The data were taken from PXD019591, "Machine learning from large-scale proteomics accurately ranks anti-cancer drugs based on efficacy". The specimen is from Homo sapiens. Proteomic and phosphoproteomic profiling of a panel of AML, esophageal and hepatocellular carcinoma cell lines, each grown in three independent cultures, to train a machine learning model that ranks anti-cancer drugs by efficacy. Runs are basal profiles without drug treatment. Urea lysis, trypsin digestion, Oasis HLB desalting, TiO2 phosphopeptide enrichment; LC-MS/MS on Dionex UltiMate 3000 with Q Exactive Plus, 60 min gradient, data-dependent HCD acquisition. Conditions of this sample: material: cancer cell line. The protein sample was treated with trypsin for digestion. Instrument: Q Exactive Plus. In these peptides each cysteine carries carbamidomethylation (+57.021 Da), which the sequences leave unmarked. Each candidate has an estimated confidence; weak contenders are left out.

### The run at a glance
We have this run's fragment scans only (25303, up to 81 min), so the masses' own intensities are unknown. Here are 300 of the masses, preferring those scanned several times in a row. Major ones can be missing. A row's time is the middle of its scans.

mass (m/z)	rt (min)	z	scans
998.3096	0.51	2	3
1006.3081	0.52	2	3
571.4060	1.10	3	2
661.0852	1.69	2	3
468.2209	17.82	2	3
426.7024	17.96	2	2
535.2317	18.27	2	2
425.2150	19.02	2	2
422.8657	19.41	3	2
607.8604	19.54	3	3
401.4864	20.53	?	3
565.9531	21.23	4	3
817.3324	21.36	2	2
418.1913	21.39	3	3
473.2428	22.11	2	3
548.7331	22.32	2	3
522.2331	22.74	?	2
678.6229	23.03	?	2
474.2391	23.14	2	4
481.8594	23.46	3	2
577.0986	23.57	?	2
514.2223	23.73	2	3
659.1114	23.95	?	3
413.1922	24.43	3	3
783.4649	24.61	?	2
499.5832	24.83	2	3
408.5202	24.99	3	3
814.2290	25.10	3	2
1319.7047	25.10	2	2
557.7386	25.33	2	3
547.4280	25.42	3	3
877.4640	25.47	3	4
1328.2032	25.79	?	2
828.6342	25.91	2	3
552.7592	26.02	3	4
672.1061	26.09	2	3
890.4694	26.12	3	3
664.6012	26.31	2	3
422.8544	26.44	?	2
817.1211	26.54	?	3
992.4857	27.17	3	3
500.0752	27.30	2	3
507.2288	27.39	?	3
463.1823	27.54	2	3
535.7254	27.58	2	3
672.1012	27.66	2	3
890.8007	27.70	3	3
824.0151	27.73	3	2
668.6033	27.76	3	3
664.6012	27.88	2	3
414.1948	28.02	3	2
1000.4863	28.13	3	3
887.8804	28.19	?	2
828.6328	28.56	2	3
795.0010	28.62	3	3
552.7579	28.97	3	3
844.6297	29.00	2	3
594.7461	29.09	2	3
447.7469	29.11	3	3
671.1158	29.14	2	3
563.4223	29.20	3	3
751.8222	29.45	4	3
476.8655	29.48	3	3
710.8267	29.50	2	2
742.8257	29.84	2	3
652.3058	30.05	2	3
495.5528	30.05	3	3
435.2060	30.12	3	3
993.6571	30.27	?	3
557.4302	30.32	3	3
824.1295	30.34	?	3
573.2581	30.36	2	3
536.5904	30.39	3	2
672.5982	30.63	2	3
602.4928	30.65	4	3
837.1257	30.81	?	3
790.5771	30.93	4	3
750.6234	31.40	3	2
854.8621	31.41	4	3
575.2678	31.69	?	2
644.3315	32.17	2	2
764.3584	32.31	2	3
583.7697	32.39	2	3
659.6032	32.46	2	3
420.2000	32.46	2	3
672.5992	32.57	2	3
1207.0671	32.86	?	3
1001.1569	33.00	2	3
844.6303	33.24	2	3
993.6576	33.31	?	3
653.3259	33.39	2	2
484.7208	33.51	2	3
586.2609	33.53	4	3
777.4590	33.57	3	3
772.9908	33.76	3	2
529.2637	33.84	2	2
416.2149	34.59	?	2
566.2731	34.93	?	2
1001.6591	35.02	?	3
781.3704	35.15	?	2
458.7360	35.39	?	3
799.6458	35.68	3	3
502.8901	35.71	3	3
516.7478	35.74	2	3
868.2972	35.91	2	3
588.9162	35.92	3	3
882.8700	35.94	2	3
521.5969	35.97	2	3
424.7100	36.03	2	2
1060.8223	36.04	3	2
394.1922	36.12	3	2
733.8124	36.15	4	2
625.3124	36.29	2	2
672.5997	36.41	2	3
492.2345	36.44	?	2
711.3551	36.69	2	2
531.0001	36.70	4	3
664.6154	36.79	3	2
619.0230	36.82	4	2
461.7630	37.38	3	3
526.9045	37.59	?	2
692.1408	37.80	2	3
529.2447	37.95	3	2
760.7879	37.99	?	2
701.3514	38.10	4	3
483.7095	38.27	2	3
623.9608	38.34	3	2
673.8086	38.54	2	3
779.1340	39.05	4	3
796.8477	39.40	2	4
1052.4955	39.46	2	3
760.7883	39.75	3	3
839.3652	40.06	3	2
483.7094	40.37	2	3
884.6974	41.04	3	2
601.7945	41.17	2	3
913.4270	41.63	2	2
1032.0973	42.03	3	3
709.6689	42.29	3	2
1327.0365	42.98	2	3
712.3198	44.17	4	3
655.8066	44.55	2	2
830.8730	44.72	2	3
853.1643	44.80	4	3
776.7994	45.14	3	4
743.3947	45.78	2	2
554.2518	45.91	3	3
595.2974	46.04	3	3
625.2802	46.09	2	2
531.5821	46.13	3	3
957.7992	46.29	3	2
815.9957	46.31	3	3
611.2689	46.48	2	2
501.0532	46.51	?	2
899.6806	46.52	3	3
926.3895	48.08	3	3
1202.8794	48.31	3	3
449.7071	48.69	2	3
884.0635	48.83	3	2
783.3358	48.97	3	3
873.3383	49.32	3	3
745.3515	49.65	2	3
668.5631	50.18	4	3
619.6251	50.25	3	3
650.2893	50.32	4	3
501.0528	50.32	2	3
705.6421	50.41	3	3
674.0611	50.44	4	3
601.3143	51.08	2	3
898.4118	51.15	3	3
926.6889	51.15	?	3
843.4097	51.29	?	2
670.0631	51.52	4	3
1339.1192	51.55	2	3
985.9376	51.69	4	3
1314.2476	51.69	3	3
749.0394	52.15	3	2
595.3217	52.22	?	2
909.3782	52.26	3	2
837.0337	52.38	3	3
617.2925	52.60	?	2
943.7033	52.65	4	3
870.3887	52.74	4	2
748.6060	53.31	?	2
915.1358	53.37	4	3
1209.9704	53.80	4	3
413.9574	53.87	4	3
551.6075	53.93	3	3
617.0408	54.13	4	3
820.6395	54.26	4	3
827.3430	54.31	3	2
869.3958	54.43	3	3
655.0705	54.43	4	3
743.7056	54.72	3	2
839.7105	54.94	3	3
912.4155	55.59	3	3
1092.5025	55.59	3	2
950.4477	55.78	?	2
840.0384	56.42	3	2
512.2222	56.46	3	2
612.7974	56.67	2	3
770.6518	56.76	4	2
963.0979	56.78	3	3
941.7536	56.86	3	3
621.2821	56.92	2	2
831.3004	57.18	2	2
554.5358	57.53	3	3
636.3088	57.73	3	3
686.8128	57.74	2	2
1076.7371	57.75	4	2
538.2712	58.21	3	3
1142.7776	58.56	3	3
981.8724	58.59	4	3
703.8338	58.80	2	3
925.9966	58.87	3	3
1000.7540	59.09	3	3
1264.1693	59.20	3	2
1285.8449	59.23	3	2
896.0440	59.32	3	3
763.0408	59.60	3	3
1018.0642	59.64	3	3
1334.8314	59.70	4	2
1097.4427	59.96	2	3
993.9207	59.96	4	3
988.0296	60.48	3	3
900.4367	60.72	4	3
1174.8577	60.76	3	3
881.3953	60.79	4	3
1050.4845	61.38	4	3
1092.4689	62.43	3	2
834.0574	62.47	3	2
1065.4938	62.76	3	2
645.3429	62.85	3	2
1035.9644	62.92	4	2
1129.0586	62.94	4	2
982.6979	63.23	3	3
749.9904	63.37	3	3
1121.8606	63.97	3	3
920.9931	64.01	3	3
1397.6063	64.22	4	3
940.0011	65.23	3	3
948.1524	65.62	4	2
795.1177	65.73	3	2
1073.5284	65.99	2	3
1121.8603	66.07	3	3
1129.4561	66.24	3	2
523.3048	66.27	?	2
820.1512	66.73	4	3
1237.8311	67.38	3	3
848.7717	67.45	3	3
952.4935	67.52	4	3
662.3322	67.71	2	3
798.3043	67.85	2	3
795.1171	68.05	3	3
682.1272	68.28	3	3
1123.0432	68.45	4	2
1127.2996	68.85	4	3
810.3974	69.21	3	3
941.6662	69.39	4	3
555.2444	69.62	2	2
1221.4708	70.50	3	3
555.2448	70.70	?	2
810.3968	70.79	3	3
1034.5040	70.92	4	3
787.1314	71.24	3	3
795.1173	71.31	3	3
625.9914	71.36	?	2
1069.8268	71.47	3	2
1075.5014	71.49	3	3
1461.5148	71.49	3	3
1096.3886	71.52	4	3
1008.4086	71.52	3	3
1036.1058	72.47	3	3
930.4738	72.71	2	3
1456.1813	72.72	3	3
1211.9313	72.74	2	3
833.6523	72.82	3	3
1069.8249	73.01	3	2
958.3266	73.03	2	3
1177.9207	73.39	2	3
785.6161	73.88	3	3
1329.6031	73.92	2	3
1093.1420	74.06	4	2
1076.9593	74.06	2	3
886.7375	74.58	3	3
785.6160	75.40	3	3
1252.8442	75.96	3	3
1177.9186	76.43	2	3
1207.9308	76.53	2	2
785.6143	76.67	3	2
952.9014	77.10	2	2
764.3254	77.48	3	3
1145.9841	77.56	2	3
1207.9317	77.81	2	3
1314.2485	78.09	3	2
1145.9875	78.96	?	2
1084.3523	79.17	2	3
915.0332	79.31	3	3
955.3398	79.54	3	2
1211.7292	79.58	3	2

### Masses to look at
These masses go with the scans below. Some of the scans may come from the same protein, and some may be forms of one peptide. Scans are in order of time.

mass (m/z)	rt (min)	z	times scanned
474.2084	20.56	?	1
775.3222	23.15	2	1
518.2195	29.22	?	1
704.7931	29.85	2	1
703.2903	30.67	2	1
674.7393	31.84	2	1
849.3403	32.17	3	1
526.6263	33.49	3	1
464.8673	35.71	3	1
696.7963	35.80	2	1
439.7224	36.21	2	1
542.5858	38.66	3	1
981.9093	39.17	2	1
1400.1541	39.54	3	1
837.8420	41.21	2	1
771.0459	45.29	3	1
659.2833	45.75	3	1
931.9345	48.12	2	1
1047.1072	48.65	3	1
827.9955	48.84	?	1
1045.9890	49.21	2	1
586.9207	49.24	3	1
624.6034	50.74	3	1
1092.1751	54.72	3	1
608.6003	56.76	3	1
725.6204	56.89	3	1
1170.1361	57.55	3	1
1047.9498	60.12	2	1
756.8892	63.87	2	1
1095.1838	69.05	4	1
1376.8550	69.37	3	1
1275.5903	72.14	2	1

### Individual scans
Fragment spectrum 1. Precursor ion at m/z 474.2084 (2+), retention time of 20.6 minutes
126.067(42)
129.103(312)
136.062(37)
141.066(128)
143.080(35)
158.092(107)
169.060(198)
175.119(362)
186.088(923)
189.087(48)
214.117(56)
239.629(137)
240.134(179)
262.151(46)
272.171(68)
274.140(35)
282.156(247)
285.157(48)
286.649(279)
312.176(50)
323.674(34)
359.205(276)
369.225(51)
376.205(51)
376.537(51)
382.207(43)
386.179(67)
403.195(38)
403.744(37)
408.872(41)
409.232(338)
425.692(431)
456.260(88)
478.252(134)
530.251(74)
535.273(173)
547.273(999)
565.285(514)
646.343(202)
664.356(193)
Best match: ANVSS[+79.9663]PHR 98%
Peak labels: b(2) 186.088, y(5)-H3PO4 565.285, y(1) 175.119, y(3) 409.232, b(2)-NH3 169.060, y(6)-H3PO4 664.356, y(4)-H3PO4(2+) 239.629, y(4)-H3PO4 478.252, a(2) 158.092, int. NV 214.117, y(2) 312.176, b(3) 285.157

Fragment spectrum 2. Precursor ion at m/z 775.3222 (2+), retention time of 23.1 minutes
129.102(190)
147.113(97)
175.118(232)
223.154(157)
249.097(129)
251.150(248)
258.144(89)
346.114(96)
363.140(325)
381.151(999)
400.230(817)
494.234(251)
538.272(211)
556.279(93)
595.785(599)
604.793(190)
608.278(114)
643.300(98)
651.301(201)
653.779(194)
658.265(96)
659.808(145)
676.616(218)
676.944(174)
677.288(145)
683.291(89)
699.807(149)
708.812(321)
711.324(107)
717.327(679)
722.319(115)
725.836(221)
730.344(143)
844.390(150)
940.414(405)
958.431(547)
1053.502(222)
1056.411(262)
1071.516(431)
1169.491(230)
Best match: DQHLNNSSSS[+79.9663]PQR 80% or DQHLNNSSS[+79.9663]SPQR 15%
The fragments leave the site open.
Peak labels, assuming the first: b(3) 381.151, y(3) 400.230, y(9)-H3PO4 958.431, y(10)-H3PO4 1071.516, b(3)-H2O 363.140, y(9) 1056.411, b(4) 494.234, int. HL 251.150, y(1) 175.118, y(10) 1169.491, y(11)(2+) 653.779, y(11)-H3PO4(2+) 604.793, int. HL-CO 223.154, y(8)-H3PO4 844.390, y(7)-H3PO4 730.344, b(6) 722.319, b(5) 608.278, y(5)-H3PO4 556.279

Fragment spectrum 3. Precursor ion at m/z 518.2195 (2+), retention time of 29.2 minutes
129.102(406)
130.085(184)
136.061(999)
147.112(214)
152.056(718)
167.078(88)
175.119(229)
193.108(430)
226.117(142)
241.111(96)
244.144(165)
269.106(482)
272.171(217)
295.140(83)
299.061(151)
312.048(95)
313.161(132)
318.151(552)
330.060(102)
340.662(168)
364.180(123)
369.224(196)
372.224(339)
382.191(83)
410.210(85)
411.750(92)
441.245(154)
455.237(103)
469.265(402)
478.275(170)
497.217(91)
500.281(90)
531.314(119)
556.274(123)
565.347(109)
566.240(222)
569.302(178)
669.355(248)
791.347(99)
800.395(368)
Best match: HMLDS[+79.9663]PQK 99%
Peak labels: b(2) 269.106, y(1)-H2O 129.102, y(7)-H3PO4 800.395, y(3) 372.224, y(6)-H3PO4 669.355, b(5)-H3PO4 566.240, y(1) 147.112, y(1)-NH3 130.085, y(4)-H3PO4 441.245, b(3)-H2O 364.180, y(5)-H3PO4 556.274, b(7)-H3PO4 791.347, a(2) 241.111, b(4) 497.217, b(3) 382.191

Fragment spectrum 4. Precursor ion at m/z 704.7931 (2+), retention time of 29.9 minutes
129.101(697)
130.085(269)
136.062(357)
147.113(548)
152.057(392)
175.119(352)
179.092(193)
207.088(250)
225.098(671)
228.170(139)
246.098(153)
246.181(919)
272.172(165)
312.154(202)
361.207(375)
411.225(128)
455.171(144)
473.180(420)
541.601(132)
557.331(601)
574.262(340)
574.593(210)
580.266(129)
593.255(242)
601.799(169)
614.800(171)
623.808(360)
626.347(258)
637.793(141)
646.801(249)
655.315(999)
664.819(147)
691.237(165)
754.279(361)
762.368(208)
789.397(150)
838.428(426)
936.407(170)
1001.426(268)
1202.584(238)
Best match: HSTM[+15.9949]PDS[+79.9663]PVDVK 99%
Peak labels: y(2) 246.181, y(1)-H2O 129.101, b(2) 225.098, y(5) 557.331, y(1) 147.113, y(8)-H3PO4 838.428, b(4) 473.180, y(3) 361.207, b(7)-H3PO4 754.279, y(1)-NH3 130.085, y(6)-H3PO4 626.347, b(2)-H2O 207.088, int. PVD 312.154, y(8) 936.407, int. PDS[+79.9663]PVD 691.237, b(4)-H2O 455.171, y(2)-H2O 228.170, int. PVDV 411.225

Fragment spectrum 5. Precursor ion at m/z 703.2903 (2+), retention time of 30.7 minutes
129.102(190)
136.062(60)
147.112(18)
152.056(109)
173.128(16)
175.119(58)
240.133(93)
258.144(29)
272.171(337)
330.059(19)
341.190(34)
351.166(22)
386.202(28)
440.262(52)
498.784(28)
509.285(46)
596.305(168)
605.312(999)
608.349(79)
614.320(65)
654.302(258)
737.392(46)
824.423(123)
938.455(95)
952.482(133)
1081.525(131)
Best match: KEQS[+79.9663]EVSVS[+79.9663]PR 50% or KEQSEVS[+79.9663]VS[+79.9663]PR 45%
The fragments leave the site open.
Peak labels, assuming the first: y(2) 272.171, prec-H3PO4(2+) 654.302, b(2)-H2O 240.133, y(1) 175.119, y(4)-H3PO4 440.262, y(3)-H3PO4 341.190, b(2) 258.144, b(3) 386.202

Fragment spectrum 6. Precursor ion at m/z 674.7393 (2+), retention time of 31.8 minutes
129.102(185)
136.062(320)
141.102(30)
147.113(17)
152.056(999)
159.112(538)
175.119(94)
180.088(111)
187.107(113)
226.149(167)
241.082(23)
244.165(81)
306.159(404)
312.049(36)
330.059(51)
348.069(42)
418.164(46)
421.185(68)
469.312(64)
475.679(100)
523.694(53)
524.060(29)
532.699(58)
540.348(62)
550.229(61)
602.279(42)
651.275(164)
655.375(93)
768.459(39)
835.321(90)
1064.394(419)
Best match: SVGGDS[+79.9663]DTEDMR 99%
Peak labels: a(2) 159.112, y(10)-H3PO4 1064.394, y(2) 306.159, y(5) 651.275, b(2) 187.107, y(8)-H3PO4(2+) 475.679, y(1) 175.119, y(7)-H3PO4 835.321, y(3) 421.185, y(4) 550.229, y(10)-H3PO4(2+) 532.699, y(7)-H3PO4(2+) 418.164

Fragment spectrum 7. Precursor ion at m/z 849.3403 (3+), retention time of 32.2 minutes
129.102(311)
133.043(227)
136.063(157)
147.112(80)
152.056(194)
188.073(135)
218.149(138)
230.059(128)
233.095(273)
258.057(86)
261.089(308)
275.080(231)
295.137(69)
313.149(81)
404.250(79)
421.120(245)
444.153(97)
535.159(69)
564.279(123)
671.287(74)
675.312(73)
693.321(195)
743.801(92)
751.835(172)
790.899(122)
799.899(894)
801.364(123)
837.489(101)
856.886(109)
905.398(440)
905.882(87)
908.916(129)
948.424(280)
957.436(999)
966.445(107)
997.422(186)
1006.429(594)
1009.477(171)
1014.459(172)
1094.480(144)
Best match: MECNPSQVNGSRNS[+79.9663]PDECSVAK 80% or MECNPSQVNGS[+79.9663]RNSPDECSVAK 20%
The fragments leave the site open.
Peak labels, assuming the first: y(18)-H3PO4(2+) 957.436, y(18)(2+) 1006.429, y(8) 905.398, y(1)-H2O 129.102, b(2) 261.089, a(2) 233.095, b(3) 421.120, int. CN 275.080, Imm-C(cam) 133.043, y(6) 693.321, y(18)-H2O(2+) 997.422, y(14)-H3PO4(2+) 751.835, y(19)-H3PO4(2+) 1014.459, y(20)-H3PO4(2+) 1094.480, y(2) 218.149, y(17)-H3PO4(2+) 908.916, y(15)-H3PO4(2+) 801.364, y(5) 564.279, y(13)(2+) 743.801, int. PSQ 313.149, y(1) 147.112, y(4) 404.250, y(6)-H2O 675.312, int. PSQ-H2O 295.137, b(4) 535.159

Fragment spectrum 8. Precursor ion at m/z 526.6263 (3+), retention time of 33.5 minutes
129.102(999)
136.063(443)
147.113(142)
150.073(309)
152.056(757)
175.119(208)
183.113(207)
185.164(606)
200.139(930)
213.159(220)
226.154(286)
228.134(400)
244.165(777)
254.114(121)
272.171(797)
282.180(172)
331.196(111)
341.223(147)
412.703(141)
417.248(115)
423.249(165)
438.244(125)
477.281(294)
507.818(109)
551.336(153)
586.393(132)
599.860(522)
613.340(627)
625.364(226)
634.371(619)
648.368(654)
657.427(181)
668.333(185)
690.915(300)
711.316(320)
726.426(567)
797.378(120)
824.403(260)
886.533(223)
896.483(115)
Best match: VLS[+79.9663]PSKTQATLKPK 99%
Peak labels: y(1)-H2O 129.102, y(2) 244.165, y(12)-H3PO4(2+) 634.371, a(2) 185.164, y(11)(2+) 599.860, y(13)-H3PO4(2+) 690.915, y(2)-H2O 226.154, y(8) 886.533, b(2) 213.159, y(6) 657.427, b(3)-H3PO4 282.180, y(10)(2+) 551.336, y(1) 147.113, y(5) 586.393, y(9)(2+) 507.818

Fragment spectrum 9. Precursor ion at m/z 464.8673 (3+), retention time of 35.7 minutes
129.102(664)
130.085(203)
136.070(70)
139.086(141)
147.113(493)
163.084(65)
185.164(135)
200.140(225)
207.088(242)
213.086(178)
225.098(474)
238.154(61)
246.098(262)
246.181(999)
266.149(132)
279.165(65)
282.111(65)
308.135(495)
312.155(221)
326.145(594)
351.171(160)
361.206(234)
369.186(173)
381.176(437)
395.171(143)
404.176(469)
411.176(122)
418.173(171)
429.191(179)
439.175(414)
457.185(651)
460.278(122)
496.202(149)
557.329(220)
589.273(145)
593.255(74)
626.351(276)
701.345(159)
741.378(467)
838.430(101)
Against scan 4, this peptide measures about 15.99 Da lighter. Shared peaks include that scan's b(2), y(1), y(2), y(3) and y(5). Moved by the same mass: that scan's b(4) to 457.185.
Best match: HSTMPDS[+79.9663]PVDVK 99%
Peak labels: y(2) 246.181, y(1)-H2O 129.102, b(4) 457.185, b(3) 326.145, b(3)-H2O 308.135, y(1) 147.113, b(2) 225.098, y(7)-H3PO4 741.378, b(4)-H2O 439.175, y(6)-H3PO4 626.351, b(2)-H2O 207.088, y(3) 361.206, int. PVD 312.155, y(5) 557.329, y(1)-NH3 130.085, a(4) 429.191, int. PD 213.086, b(8)-H3PO4(2+) 418.173, y(4) 460.278, y(7)-H2O(2+) 411.176, y(8)-H3PO4 838.430, y(5)(2+) 279.165

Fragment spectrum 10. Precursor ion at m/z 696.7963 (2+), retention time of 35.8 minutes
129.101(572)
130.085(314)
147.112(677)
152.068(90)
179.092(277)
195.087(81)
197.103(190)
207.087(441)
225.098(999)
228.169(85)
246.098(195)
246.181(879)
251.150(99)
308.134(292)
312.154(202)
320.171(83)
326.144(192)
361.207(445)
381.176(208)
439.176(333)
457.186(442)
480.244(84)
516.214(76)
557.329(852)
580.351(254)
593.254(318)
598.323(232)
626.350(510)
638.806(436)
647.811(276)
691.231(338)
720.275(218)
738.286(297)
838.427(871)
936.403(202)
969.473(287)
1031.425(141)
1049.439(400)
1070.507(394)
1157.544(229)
The same neutral mass as scan 9, at another charge and at about the same time. The peaks in common include that scan's b(2), b(3), b(4), y(1), y(2), y(3) and y(5).
Best match: HSTMPDS[+79.9663]PVDVK 99%
Peak labels: b(2) 225.098, y(2) 246.181, y(8)-H3PO4 838.427, y(5) 557.329, y(1) 147.112, y(1)-H2O 129.101, y(6)-H3PO4 626.350, y(3) 361.207, b(4) 457.186, b(2)-H2O 207.087, b(10)-H3PO4 1049.439, y(10)-H3PO4 1070.507, int. PDS[+79.9663]PVD 691.231, b(4)-H2O 439.176, y(1)-NH3 130.085, b(7)-H3PO4 738.286, b(3)-H2O 308.134, y(9)-H3PO4 969.473, prec-H3PO4(2+) 647.811, y(11)-H3PO4 1157.544, int. PVD 312.154, y(8) 936.403, b(3) 326.144, a(2) 197.103, y(2)-H2O 228.169

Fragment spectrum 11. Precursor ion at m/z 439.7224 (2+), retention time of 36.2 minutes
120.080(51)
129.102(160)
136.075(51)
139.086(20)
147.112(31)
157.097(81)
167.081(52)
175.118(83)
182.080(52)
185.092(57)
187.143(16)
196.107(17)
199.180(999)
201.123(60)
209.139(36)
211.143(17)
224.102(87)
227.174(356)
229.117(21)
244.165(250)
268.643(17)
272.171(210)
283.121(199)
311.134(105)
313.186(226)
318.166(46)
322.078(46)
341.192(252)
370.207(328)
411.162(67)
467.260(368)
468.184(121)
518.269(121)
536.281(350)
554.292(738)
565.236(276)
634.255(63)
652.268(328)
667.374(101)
Best match: LLSPGS[+79.9663]PK 99%
Peak labels: a(2) 199.180, y(6)-H3PO4 554.292, y(5)-H3PO4 467.260, b(2) 227.174, y(4)-H3PO4 370.207, y(6) 652.268, y(5) 565.236, y(2) 244.165, y(3)-H3PO4 313.186, y(5)(2+) 283.121, y(1)-H2O 129.102, y(4) 468.184, y(7)-H3PO4 667.374, int. SP-CO 157.097, y(3) 411.162, y(6)-H2O 634.255, int. LS 201.123, int. SP 185.092, int. SP-H2O 167.081, int. PGS[+79.9663] 322.078, y(1) 147.112

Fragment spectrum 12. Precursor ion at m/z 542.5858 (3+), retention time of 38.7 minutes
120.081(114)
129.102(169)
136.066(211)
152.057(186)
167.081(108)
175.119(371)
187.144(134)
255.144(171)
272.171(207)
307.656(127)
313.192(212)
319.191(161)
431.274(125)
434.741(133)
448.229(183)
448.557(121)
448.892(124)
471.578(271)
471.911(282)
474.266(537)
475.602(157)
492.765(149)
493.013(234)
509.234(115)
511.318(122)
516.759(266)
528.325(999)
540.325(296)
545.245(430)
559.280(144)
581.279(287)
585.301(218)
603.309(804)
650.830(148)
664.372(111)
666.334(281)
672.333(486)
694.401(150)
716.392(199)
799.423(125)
Best match: STTPGT[+79.9663]PSTIETTPR 30% or STT[+79.9663]PGTPSTIETTPR 20% or STTPGTPS[+79.9663]TIETTPR 15% or STTPGTPST[+79.9663]IETTPR 10% or other 25%
The fragments leave the site open.
Peak labels, assuming the first: y(5) 603.309, y(4) 474.266, y(1) 175.119, y(5)-H2O 585.301, y(2) 272.171, y(6) 716.392, y(2)-NH3 255.144, y(7)-H2O 799.423

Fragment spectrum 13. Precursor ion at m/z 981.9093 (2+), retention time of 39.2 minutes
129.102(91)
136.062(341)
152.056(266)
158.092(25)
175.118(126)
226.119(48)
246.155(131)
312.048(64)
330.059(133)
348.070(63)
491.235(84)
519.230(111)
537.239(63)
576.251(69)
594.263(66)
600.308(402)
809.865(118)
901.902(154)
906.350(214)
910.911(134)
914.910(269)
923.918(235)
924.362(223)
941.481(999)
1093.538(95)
Best match: EVGGGHGCTS[+79.9663]PPFPQEAR 85% or other 15%
Peak labels: y(8) 941.481, y(5) 600.308, b(10)-H3PO4 924.362, y(2) 246.155, y(1) 175.118, b(6)-H2O 519.230, b(7)-H2O 576.251, b(7) 594.263, b(6) 537.239, int. PQ 226.119, y(1)-NH3 158.092

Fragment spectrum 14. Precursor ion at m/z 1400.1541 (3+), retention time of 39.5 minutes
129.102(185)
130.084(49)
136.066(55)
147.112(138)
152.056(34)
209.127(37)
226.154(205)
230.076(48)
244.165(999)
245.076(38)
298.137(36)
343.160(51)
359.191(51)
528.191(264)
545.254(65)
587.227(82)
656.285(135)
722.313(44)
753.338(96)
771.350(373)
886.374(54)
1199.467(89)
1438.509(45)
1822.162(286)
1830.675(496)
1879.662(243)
Best match: LGGDEDGYEEEEDENS[+79.9663]RQS[+79.9663]EDDDS[+79.9663]ETEKPEADDPK 15% or LGGDEDGYEEEEDENSRQS[+79.9663]EDDDS[+79.9663]ET[+79.9663]EKPEADDPK 10% or LGGDEDGYEEEEDENS[+79.9663]RQS[+79.9663]EDDDSET[+79.9663]EKPEADDPK 5% or LGGDEDGYEEEEDENS[+79.9663]RQSEDDDS[+79.9663]ET[+79.9663]EKPEADDPK 5% or other 65%
The fragments leave the site open.
Peak labels, assuming the first: y(2) 244.165, y(7) 771.350, int. PEADD 528.191, y(31)-H3PO4(2+) 1879.662, y(2)-H2O 226.154, y(1)-H2O 129.102, y(1) 147.112, y(6)-H2O 656.285, y(7)-H2O 753.338, b(6) 587.227, y(5) 545.254, b(4) 343.160, y(3) 359.191, y(1)-NH3 130.084, int. GGD 230.076, b(13) 1438.509, int. DE 245.076, int. PEA 298.137

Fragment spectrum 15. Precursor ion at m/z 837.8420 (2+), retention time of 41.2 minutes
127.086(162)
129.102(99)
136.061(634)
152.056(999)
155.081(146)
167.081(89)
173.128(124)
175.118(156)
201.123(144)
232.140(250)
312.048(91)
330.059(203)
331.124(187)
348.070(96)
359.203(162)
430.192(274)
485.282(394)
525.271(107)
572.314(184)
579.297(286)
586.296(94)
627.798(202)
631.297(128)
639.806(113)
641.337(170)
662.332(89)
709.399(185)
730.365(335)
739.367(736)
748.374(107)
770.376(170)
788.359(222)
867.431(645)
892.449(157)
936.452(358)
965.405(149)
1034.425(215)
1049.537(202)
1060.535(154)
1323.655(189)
Best match: VTNDIS[+79.9663]PES[+79.9663]SPGVGR 85% or VTNDIS[+79.9663]PESS[+79.9663]PGVGR 15%
The fragments leave the site open.
Peak labels, assuming the first: y(9)-H3PO4 867.431, y(5) 485.282, b(4) 430.192, y(2) 232.140, y(10)-H3PO4 1034.425, int. TND 331.124, y(6) 572.314, y(7)-H3PO4 641.337, y(8)-H3PO4 770.376, y(1) 175.118, y(9) 965.405, b(2) 201.123, a(2) 173.128, b(5)-H2O 525.271

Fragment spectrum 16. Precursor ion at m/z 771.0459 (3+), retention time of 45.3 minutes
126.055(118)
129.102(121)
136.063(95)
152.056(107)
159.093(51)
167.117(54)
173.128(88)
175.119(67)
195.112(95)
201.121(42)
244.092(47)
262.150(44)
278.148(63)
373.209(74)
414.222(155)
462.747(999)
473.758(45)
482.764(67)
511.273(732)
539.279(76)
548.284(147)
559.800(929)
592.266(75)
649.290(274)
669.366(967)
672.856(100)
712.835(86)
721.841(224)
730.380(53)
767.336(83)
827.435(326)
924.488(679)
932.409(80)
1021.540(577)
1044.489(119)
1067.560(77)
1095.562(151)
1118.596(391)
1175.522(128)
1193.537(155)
Best match: TQSRLT[+79.9663]PPTMPPPPTTQGAPR 40% or T[+79.9663]QSRLTPPTMPPPPTTQGAPR 30% or TQS[+79.9663]RLTPPTMPPPPTTQGAPR 20%
The fragments leave the site open.
Peak labels, assuming the first: y(9)(2+) 462.747, b(6)-H3PO4 669.366, y(11)(2+) 559.800, y(10)(2+) 511.273, y(9) 924.488, y(10) 1021.540, y(11) 1118.596, y(8) 827.435, b(10) 1193.537, y(8)(2+) 414.222, b(10)-H3PO4 1095.562, b(10)-H3PO4(2+) 548.284, b(10)-H2O 1175.522, b(9)-H2O 1044.489, int. PP 195.112, b(6) 767.336, b(9)-H3PO4(2+) 482.764, y(1) 175.119, int. PP-CO 167.117, y(7) 730.380

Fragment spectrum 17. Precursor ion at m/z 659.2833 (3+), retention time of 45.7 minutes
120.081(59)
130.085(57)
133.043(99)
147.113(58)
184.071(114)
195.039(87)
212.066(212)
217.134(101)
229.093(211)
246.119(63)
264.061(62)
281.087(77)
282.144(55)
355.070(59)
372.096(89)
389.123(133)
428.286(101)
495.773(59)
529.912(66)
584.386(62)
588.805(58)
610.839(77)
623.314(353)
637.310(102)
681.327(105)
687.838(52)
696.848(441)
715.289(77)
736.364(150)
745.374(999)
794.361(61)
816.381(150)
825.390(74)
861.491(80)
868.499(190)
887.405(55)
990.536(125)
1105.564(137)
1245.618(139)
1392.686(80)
Best match: NNCPFS[+79.9663]ADENYRPLAK 99%
Peak labels: y(13)-H3PO4(2+) 745.374, y(12)-H3PO4(2+) 696.848, y(11)-H3PO4(2+) 623.314, b(2)-NH3 212.066, b(2) 229.093, y(11)-H3PO4 1245.618, y(9) 1105.564, b(3) 389.123, y(8) 990.536, y(4) 428.286, Imm-C(cam) 133.043, b(3)-NH3 372.096, y(12)-H3PO4 1392.686, y(7) 861.491, y(14)-H3PO4(2+) 825.390, y(13)(3+) 529.912, y(5) 584.386, y(13)(2+) 794.361, y(8)(2+) 495.773, Imm-F 120.081, y(1) 147.113, y(10)(2+) 588.805, y(1)-NH3 130.085

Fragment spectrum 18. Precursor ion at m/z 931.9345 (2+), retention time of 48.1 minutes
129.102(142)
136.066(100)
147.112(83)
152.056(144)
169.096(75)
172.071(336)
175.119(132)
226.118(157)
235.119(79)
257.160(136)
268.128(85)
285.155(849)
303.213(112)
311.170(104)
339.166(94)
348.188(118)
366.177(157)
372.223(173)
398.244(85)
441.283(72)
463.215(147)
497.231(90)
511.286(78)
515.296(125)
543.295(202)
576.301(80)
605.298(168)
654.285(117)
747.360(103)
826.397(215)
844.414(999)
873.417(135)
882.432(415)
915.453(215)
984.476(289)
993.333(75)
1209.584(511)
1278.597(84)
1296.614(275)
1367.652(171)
Best match: NGILASPQS[+79.9663]APGNLDNSK 99%
Peak labels: y(8) 844.414, b(3) 285.155, y(12)-H3PO4 1209.584, b(2) 172.071, y(10)-H3PO4 984.476, y(13)-H3PO4 1296.614, y(8)-H2O 826.397, y(9) 915.453, y(14)-H3PO4 1367.652, y(12)-H3PO4(2+) 605.298, int. PQ 226.118, y(4) 463.215, y(1)-H2O 129.102, a(3) 257.160, y(3) 348.188, y(12)(2+) 654.285, y(7) 747.360, b(4) 398.244, b(3)-NH3 268.128, y(1) 147.112, y(5) 576.301, int. AP 169.096

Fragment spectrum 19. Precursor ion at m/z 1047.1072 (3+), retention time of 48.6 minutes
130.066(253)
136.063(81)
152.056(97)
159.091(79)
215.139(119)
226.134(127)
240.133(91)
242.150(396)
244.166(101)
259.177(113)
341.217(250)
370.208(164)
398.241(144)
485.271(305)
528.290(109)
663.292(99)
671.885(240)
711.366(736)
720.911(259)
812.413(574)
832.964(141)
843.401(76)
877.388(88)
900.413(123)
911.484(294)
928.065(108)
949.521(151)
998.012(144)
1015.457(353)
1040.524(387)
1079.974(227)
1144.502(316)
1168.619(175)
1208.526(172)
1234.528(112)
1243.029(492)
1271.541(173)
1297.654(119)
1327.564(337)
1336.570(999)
Best match: AGIQWS[+79.9663]EEETEDEEEEKEVTPESGPPK 99%
Peak labels: y(23)-H3PO4(2+) 1336.570, y(7) 711.366, y(8) 812.413, b(3) 242.150, y(10) 1040.524, y(18)(2+) 1015.457, y(20)(2+) 1144.502, y(5) 485.271, y(9) 911.484, y(3) 341.217, y(19)(2+) 1079.974, y(11) 1168.619, b(4) 370.208, y(4) 398.241, y(16)(2+) 900.413, y(12) 1297.654, y(2) 244.166, Imm-W 159.091

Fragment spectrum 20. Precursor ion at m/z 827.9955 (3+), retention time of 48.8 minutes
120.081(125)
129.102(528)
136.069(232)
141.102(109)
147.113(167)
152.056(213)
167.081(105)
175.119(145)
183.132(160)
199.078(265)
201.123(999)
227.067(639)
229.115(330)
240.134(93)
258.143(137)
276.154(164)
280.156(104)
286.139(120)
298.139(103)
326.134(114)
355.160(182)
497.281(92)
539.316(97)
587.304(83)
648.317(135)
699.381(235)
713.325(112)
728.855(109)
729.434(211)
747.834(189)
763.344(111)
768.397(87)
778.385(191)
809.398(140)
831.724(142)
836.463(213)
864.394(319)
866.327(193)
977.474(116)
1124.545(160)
Best match: DLGSTEDGDGT[+79.9663]DDFLTDKEDEK 75% or DLGS[+79.9663]TEDGDGTDDFLTDKEDEK 10% or other 15%
The fragments leave the site open.
Peak labels, assuming the first: a(2) 201.123, y(1)-H2O 129.102, b(2) 229.115, y(7) 864.394, y(13)-H3PO4(2+) 747.834, b(4)-H2O 355.160, y(1) 147.113, y(2) 276.154, y(9) 1124.545, a(3) 258.143, y(5) 648.317, Imm-F 120.081, b(3) 286.139, y(8) 977.474, y(6) 763.344

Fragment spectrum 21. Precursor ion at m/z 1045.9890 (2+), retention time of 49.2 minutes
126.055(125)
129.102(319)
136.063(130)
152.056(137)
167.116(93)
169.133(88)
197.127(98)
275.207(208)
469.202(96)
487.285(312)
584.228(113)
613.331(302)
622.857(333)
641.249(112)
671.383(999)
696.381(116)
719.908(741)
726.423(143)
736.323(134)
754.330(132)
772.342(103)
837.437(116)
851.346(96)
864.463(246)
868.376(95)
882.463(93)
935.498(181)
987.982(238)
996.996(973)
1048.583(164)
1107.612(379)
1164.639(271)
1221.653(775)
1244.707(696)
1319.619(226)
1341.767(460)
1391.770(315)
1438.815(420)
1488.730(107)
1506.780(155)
Best match: GGDSGLDGLGGPGVQLGS[+79.9663]PDKK 90%
Peak labels: prec-H3PO4(2+) 996.996, y(13)-H3PO4 1221.653, y(11)-H3PO4 1107.612, y(1)-H2O 129.102, y(15)-H3PO4 1391.770, y(4) 487.285, y(6)-H3PO4 613.331, y(12)-H3PO4 1164.639, y(13) 1319.619, y(2) 275.207, y(16)-H3PO4 1506.780, y(7)-H3PO4 726.423, b(9)-H2O 754.330, y(15)-H3PO4(2+) 696.381, b(7)-H2O 584.228, b(8)-H2O 641.249, b(9) 772.342, b(6)-H2O 469.202, b(11)-H2O 868.376, y(19)-H3PO4(2+) 882.463

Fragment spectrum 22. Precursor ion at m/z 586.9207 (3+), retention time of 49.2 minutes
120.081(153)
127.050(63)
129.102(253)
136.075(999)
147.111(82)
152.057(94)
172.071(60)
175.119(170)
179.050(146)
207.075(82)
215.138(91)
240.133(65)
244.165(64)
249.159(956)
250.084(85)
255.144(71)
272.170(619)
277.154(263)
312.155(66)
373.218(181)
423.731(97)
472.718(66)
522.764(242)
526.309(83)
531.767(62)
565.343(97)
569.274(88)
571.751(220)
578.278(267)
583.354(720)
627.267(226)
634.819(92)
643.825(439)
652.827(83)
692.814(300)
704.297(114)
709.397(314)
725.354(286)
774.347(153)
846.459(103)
Best match: IYLES[+79.9663]EHGS[+79.9663]PLTPR 99%
Peak labels: Imm-Y 136.075, a(2) 249.159, y(5) 583.354, y(2) 272.170, y(7)-H3PO4 709.397, y(12)-H3PO4(2+) 692.814, b(2) 277.154, y(10)-H3PO4(2+) 571.751, y(3) 373.218, y(1) 175.119, y(13)-H3PO4(2+) 774.347, y(8)-H3PO4 846.459, y(8)-H3PO4(2+) 423.731, y(5)-H2O 565.343, int. LT 215.138, y(2)-NH3 255.144, y(8)(2+) 472.718

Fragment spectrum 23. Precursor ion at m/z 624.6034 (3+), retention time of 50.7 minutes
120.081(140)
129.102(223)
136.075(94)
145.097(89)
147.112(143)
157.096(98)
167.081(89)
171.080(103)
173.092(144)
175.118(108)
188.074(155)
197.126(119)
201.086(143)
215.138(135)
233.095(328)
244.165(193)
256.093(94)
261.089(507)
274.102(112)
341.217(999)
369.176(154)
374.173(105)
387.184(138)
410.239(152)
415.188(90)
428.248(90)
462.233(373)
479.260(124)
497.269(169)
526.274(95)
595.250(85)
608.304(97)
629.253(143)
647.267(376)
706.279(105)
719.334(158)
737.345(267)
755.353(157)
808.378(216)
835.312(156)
Best match: MEIGDTLSTAEESS[+79.9663]PPK 60% or MEIGDTLSTAEES[+79.9663]SPPK 40%
The fragments leave the site open.
Peak labels, assuming the first: y(3) 341.217, b(2) 261.089, b(6) 647.267, a(2) 233.095, y(1)-H2O 129.102, y(2) 244.165, y(5)-H3PO4 497.269, y(7)-H3PO4 755.353, y(4)-H3PO4 410.239, int. TA 173.092, y(1) 147.112, b(6)-H2O 629.253, int. AE 201.086, int. IGDT 387.184, int. TL 215.138, int. TL-H2O 197.126, int. GDT 274.102, y(6)-H2O 706.279, b(3) 374.173, int. GDT-H2O 256.093, int. TA-CO 145.097, y(5) 595.250

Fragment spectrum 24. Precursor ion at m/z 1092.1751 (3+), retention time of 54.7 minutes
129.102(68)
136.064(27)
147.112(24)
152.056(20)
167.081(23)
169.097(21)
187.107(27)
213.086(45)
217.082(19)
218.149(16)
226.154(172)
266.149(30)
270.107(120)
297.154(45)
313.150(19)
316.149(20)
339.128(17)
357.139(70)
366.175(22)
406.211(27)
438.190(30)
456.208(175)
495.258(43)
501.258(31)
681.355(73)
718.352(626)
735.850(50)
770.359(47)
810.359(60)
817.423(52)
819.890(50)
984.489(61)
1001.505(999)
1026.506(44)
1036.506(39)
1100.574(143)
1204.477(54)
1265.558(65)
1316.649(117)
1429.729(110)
Best match: VSGPDPKPGSNCS[+79.9663]PAQSVLSEVPSVPTNGMAK 75% or VSGPDPKPGSNCSPAQS[+79.9663]VLSEVPSVPTNGMAK 10%
The fragments leave the site open.
Peak labels, assuming the first: y(10) 1001.505, y(7) 718.352, b(5) 456.208, int. PK 226.154, y(11) 1100.574, int. GPD 270.107, y(13) 1316.649, y(14) 1429.729, b(7) 681.355, int. SGPD 357.139, y(1)-H2O 129.102, b(13)-H3PO4 1265.558, y(10)-NH3 984.489, y(8) 817.423, int. PD 213.086, int. PAQ 297.154, b(11) 1036.506, y(10)(2+) 501.258, b(2) 187.107, y(4) 406.211, y(1) 147.112, b(2)-H2O 169.097, int. SEV 316.149, int. PTN 313.150, int. SE 217.082, y(2) 218.149

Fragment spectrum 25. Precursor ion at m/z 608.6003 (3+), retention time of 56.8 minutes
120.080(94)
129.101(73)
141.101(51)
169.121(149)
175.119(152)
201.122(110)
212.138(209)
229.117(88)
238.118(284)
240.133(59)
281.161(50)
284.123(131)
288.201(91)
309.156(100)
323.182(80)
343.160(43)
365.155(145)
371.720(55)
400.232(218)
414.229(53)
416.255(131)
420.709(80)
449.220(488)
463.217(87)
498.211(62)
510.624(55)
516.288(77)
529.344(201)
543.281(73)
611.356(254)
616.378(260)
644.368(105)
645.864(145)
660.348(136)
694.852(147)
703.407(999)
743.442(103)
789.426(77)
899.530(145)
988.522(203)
Best match: GS[+79.9663]LS[+79.9663]PRS[+79.9663]PVSSLQIR 95%
Peak labels: y(6) 703.407, y(5) 616.378, y(11)-H3PO4(2+) 611.356, y(4) 529.344, y(1) 175.119, y(12)-H3PO4(2+) 694.852, y(8) 899.530, y(11)(2+) 660.348, y(3) 416.255, int. SL 201.122, y(2) 288.201, b(3)-H3PO4 240.133

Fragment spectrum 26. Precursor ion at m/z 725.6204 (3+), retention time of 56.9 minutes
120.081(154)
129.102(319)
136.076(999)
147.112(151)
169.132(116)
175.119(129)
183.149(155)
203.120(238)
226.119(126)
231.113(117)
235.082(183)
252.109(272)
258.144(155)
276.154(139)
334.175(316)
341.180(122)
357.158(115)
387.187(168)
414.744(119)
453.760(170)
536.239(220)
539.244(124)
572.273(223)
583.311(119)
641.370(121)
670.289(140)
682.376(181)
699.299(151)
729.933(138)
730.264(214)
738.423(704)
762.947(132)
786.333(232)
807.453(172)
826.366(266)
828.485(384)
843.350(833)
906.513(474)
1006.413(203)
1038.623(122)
Best match: MVGS[+79.9663]PDTVGMNYGSYMEEK 85% or MVGSPDT[+79.9663]VGMNYGSYMEEK 15%
The fragments leave the site open.
Peak labels, assuming the first: Imm-Y 136.076, y(7) 843.350, y(1)-H2O 129.102, b(9)-H3PO4 826.366, a(2) 203.120, y(6) 786.333, y(4) 536.239, y(8) 1006.413, y(3)-H2O 387.187, y(2)-H2O 258.144, y(1) 147.112, y(5) 699.299, b(7)-H3PO4 670.289, y(2) 276.154, b(2) 231.113, b(4)-H3PO4 357.158

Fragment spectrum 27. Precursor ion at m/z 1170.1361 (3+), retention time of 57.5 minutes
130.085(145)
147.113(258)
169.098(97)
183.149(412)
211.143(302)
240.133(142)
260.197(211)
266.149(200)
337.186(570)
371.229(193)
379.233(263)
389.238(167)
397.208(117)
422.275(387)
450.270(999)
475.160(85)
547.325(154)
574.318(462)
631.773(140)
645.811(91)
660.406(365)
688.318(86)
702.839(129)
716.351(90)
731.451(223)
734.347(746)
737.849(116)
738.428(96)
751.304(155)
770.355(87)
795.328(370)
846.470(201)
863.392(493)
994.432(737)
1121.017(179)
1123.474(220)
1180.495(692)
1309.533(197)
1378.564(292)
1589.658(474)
Best match: LPPAAPIADSENNNSTMAS[+79.9663]AS[+79.9663]EGEMECGQELK 65% or LPPAAPIADSENNNST[+79.9663]MASAS[+79.9663]EGEMECGQELK 10% or LPPAAPIADSENNNS[+79.9663]TMASAS[+79.9663]EGEMECGQELK 5% or LPPAAPIADSENNNST[+79.9663]MAS[+79.9663]ASEGEMECGQELK 5%
The fragments leave the site open.
Peak labels, assuming the first: b(5) 450.270, y(6) 734.347, y(8) 994.432, y(10) 1180.495, int. PPAA 337.186, y(7) 863.392, y(5) 574.318, a(2) 183.149, a(5) 422.275, b(7) 660.406, b(2) 211.143, y(12)-H3PO4 1378.564, b(4) 379.233, y(1) 147.113, y(9) 1123.474, y(2) 260.197, b(9) 846.470, int. PPA 266.149, y(11) 1309.533, y(3)-H2O 371.229, y(3) 389.238, b(6) 547.325, y(1)-NH3 130.085, int. PAA 240.133, int. PIAD 397.208, int. PA 169.098, int. ECGQ 475.160

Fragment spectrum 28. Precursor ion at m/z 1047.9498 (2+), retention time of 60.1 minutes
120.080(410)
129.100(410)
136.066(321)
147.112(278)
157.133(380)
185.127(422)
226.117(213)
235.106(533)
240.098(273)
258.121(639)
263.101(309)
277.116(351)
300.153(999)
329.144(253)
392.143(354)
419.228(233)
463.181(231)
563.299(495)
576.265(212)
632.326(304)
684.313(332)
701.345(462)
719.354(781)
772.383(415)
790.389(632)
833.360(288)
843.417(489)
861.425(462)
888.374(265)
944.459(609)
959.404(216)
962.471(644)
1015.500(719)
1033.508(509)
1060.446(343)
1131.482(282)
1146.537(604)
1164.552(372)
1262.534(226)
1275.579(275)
Best match: ALDFEQEMATAASS[+79.9663]SSLEK 75% or ALDFEQEMATAASSSS[+79.9663]LEK 10% or ALDFEQEMATAASSS[+79.9663]SLEK 5%
The fragments leave the site open.
Peak labels, assuming the first: b(3) 300.153, y(7)-H3PO4 719.354, y(10)-H3PO4 962.471, y(8)-H3PO4 790.389, int. DF-CO 235.106, y(11)-H3PO4 1033.508, y(5) 563.299, y(9)-H3PO4 861.425, b(2) 185.127, y(1)-H2O 129.100, Imm-F 120.080, a(2) 157.133, y(12)-H3PO4 1164.552, int. DFE 392.143, int. FE 277.116, y(10) 1060.446, int. DF 263.101, y(6)-H3PO4 632.326, b(7) 833.360, y(11) 1131.482, y(1) 147.112, y(8) 888.374, y(12) 1262.534, y(9) 959.404, b(5) 576.265

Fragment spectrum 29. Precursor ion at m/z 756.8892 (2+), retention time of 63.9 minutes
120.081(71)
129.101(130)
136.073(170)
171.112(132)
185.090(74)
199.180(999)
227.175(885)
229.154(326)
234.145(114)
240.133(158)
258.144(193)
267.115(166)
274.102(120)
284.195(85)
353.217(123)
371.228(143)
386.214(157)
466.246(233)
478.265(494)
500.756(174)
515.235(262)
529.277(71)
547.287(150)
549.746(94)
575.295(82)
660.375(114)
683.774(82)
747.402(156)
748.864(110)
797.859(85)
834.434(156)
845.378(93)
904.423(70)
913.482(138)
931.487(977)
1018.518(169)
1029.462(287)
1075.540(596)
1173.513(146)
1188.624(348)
Best match: LLLGSPSSLS[+79.9663]PFSK 98%
Peak labels: a(2) 199.180, y(9)-H3PO4 931.487, b(2) 227.175, y(11)-H3PO4 1075.540, y(4) 478.265, y(12)-H3PO4 1188.624, y(9) 1029.462, y(9)(2+) 515.235, y(9)-H3PO4(2+) 466.246, int. LGS 258.144, y(10)-H3PO4 1018.518, int. LGS-H2O 240.133, y(8)-H3PO4 834.434, y(7)-H3PO4 747.402, y(5)-H3PO4 547.287, y(11) 1173.513, int. LLGS 371.228, int. LG 171.112, y(1)-H2O 129.101, y(2) 234.145, y(6)-H3PO4 660.375, y(10)-H2O(2+) 549.746, y(7) 845.378, int. LLG 284.195, int. SP 185.090, Imm-F 120.081

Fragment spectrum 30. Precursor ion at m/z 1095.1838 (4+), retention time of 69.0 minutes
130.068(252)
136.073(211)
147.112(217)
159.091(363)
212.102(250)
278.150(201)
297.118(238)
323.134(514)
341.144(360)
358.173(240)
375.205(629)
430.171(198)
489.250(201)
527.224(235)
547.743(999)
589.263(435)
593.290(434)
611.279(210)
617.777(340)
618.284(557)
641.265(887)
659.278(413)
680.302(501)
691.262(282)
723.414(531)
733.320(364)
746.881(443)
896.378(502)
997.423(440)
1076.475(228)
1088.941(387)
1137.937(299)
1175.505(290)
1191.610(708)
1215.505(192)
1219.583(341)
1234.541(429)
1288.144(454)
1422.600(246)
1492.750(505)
Best match: QTQWDPPTWES[+79.9663]PGDDASLEHEAEMDLGT[+79.9663]PTYDENPMK 75% or QTQWDPPT[+79.9663]WESPGDDASLEHEAEMDLGT[+79.9663]PTYDENPMK 10% or other 15%
The fragments leave the site open.
Peak labels, assuming the first: y(9)(2+) 547.743, b(5)-H2O 641.265, y(3) 375.205, y(5) 618.284, y(7) 896.378, y(8) 997.423, y(10)-H3PO4(2+) 589.263, y(11)-H3PO4 1234.541, b(5) 659.278, y(6) 733.320, Imm-W 159.091, b(3)-NH3 341.144, y(11)-H3PO4(2+) 617.777, b(2)-H2O 212.102, y(26)-H3PO4(2+) 1422.600, b(3) 358.173, b(4)-NH3 527.224, y(9)-H2O 1076.475, y(1) 147.112, Imm-Y 136.073, int. PPTWE 611.279, y(4) 489.250, y(2) 278.150, int. QWD 430.171

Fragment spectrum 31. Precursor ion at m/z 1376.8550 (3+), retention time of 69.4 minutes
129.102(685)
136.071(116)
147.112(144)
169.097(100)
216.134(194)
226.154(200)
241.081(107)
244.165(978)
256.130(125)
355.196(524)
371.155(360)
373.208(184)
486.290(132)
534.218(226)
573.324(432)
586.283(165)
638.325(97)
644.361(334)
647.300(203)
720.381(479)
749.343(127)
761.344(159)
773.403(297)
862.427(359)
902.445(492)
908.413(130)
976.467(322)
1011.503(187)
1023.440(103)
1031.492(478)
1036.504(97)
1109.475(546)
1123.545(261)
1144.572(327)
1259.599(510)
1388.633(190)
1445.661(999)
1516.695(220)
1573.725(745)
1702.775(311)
Best match: SKPASDYLNFDS[+79.9663]DS[+79.9663]GQES[+79.9663]EEEGAGEDLEEEASLEPK 90%
Peak labels: y(13) 1445.661, y(2) 244.165, y(15) 1573.725, y(1)-H2O 129.102, y(3)-H2O 355.196, y(11) 1259.599, y(8) 902.445, y(9) 1031.492, y(5) 573.324, int. PASD 371.155, b(8) 862.427, y(6) 644.361, y(10) 1144.572, b(9) 976.467, y(16) 1702.775, y(7) 773.403, b(10) 1123.545, int. PASDY 534.218, y(14) 1516.695, int. PASDYL 647.300, y(2)-H2O 226.154, b(2) 216.134, y(12) 1388.633, y(3) 373.208, b(6) 586.283, y(1) 147.112, y(4) 486.290, b(7) 749.343, int. PAS 256.130, int. PA 169.097

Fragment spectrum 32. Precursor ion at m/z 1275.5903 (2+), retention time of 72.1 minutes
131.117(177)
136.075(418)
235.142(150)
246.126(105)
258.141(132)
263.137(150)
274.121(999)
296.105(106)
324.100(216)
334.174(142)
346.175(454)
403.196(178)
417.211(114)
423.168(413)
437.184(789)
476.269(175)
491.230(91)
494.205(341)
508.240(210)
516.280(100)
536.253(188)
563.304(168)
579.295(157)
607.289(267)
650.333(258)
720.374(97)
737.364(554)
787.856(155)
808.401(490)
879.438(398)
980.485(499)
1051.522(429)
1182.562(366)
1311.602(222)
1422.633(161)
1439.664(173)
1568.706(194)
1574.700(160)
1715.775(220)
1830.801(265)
Best match: LCYVALDFEQEMATAASSSSLEK 99%
Peak labels: b(2) 274.121, b(3) 437.184, y(7) 737.364, y(10) 980.485, y(8) 808.401, y(11) 1051.522, Imm-Y 136.075, int. CYV 423.168, y(9) 879.438, y(12) 1182.562, int. CYVA 494.205, b(5) 607.289, y(17) 1830.801, y(6) 650.333, y(13) 1311.602, y(16) 1715.775, int. CY 324.100, y(15) 1568.706, b(4) 536.253, y(4) 476.269, y(14) 1439.664, y(5) 563.304, y(14)-NH3 1422.633, a(5) 579.295, int. YV 263.137, int. YV-CO 235.142, int. YVA 334.174, y(2)-H2O 258.141, int. CY-CO 296.105, a(2) 246.126, b(6) 720.374

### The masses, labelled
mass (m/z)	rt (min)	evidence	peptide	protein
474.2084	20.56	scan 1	ANVSS[+79.9663]PHR	PSMF1
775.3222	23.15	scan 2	DQHLNNSSSS[+79.9663]PQR (site uncertain)	PCM1
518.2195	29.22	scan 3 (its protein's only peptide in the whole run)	HMLDS[+79.9663]PQK	SLF2 (rests on one peptide)
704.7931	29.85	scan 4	HSTM[+15.9949]PDS[+79.9663]PVDVK	RUNX1T1
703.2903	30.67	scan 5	KEQS[+79.9663]EVSVS[+79.9663]PR (site uncertain)	RSRC2
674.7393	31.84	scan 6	SVGGDS[+79.9663]DTEDMR	TASOR
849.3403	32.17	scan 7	MECNPSQVNGSRNS[+79.9663]PDECSVAK (site uncertain)	ERG
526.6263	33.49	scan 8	VLS[+79.9663]PSKTQATLKPK	NOP2
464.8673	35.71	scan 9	HSTMPDS[+79.9663]PVDVK	RUNX1T1
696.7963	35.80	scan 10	HSTMPDS[+79.9663]PVDVK	RUNX1T1
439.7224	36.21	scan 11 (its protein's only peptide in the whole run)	LLSPGS[+79.9663]PK	AKIRIN1 (rests on one peptide)
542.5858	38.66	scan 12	STTPGT[+79.9663]PSTIETTPR (only a guess)	RUNX1T1, if the peptide is right
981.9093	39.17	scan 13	EVGGGHGCTS[+79.9663]PPFPQEAR	LIN28B
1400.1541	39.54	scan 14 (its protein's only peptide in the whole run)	LGGDEDGYEEEEDENS[+79.9663]RQS[+79.9663]EDDDS[+79.9663]ETEKPEADDPK (only a guess)	SAP30BP, if the peptide is right (rests on one peptide)
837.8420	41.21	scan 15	VTNDIS[+79.9663]PES[+79.9663]SPGVGR (site uncertain)	PCM1
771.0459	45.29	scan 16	TQSRLT[+79.9663]PPTMPPPPTTQGAPR (site uncertain)	RUNX1T1
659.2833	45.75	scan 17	NNCPFS[+79.9663]ADENYRPLAK	PCM1
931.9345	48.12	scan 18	NGILASPQS[+79.9663]APGNLDNSK	SLC4A7 (or a close relative)
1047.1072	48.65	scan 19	AGIQWS[+79.9663]EEETEDEEEEKEVTPESGPPK	NOP2
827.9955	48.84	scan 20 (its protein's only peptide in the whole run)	DLGSTEDGDGT[+79.9663]DDFLTDKEDEK (site uncertain)	SURF2 (rests on one peptide)
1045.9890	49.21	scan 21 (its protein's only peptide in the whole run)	GGDSGLDGLGGPGVQLGS[+79.9663]PDKK	PYGO1 (rests on one peptide)
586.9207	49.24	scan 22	IYLES[+79.9663]EHGS[+79.9663]PLTPR	BCL11A
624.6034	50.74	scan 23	MEIGDTLSTAEESS[+79.9663]PPK (site uncertain)	SETD2
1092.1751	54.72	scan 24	VSGPDPKPGSNCS[+79.9663]PAQSVLSEVPSVPTNGMAK (site uncertain)	UBA1
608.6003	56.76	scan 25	GS[+79.9663]LS[+79.9663]PRS[+79.9663]PVSSLQIR	MLLT10
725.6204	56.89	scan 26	MVGS[+79.9663]PDTVGMNYGSYMEEK (site uncertain)	ERG
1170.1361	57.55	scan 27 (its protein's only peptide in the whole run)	LPPAAPIADSENNNSTMAS[+79.9663]AS[+79.9663]EGEMECGQELK (site uncertain)	RNF213 (rests on one peptide)
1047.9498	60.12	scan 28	ALDFEQEMATAASS[+79.9663]SSLEK (site uncertain)	ACTG1 (or a close relative)
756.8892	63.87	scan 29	LLLGSPSSLS[+79.9663]PFSK	BCL11A
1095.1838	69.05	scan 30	QTQWDPPTWES[+79.9663]PGDDASLEHEAEMDLGT[+79.9663]PTYDENPMK (site uncertain)	SETD2
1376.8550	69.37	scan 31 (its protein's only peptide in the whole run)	SKPASDYLNFDS[+79.9663]DS[+79.9663]GQES[+79.9663]EEEGAGEDLEEEASLEPK	RBM19 (rests on one peptide)
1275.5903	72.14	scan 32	LCYVALDFEQEMATAASSSSLEK	ACTG1 (or a close relative)

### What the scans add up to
- Scans 2, 15 and 17: 3 peptides of Pericentriolar material 1 protein (PCM1, Q15154). These scans cover residues 60-74, 422-434 and 955-970 of its 2024 residues.
- Scans 4, 9, 10 and 16: 2 peptides of Protein CBFA2T1 (RUNX1T1, Q06455). These scans cover residues 35-67 of its 604 residues. Scan 12 may belong here too.
- Scans 7 and 26: 2 peptides of Transcriptional regulator ERG (ERG, P11308). These scans cover residues 68-89 and 93-111 of its 479 residues.
- Scans 8 and 19: 2 peptides of 28S rRNA (cytosine(4447)-C(5))-methyltransferase (NOP2, P46087). These scans cover residues 176-202 and 730-743 of its 812 residues.
- Scans 22 and 29: 2 peptides of BCL11 transcription factor A (BCL11A, Q9H165). These scans cover residues 197-210 and 621-634 of its 835 residues.
- Scans 23 and 30: 2 peptides of Histone-lysine N-methyltransferase SETD2 (SETD2, Q9BYW2). These scans cover residues 118-134 and 2414-2450 of its 2564 residues.
- Scans 28 and 32: 2 peptides of Actin, cytoplasmic 2 (ACTG1, P63261). These scans cover residues 216-238 of its 375 residues. Each could also come from a close relative.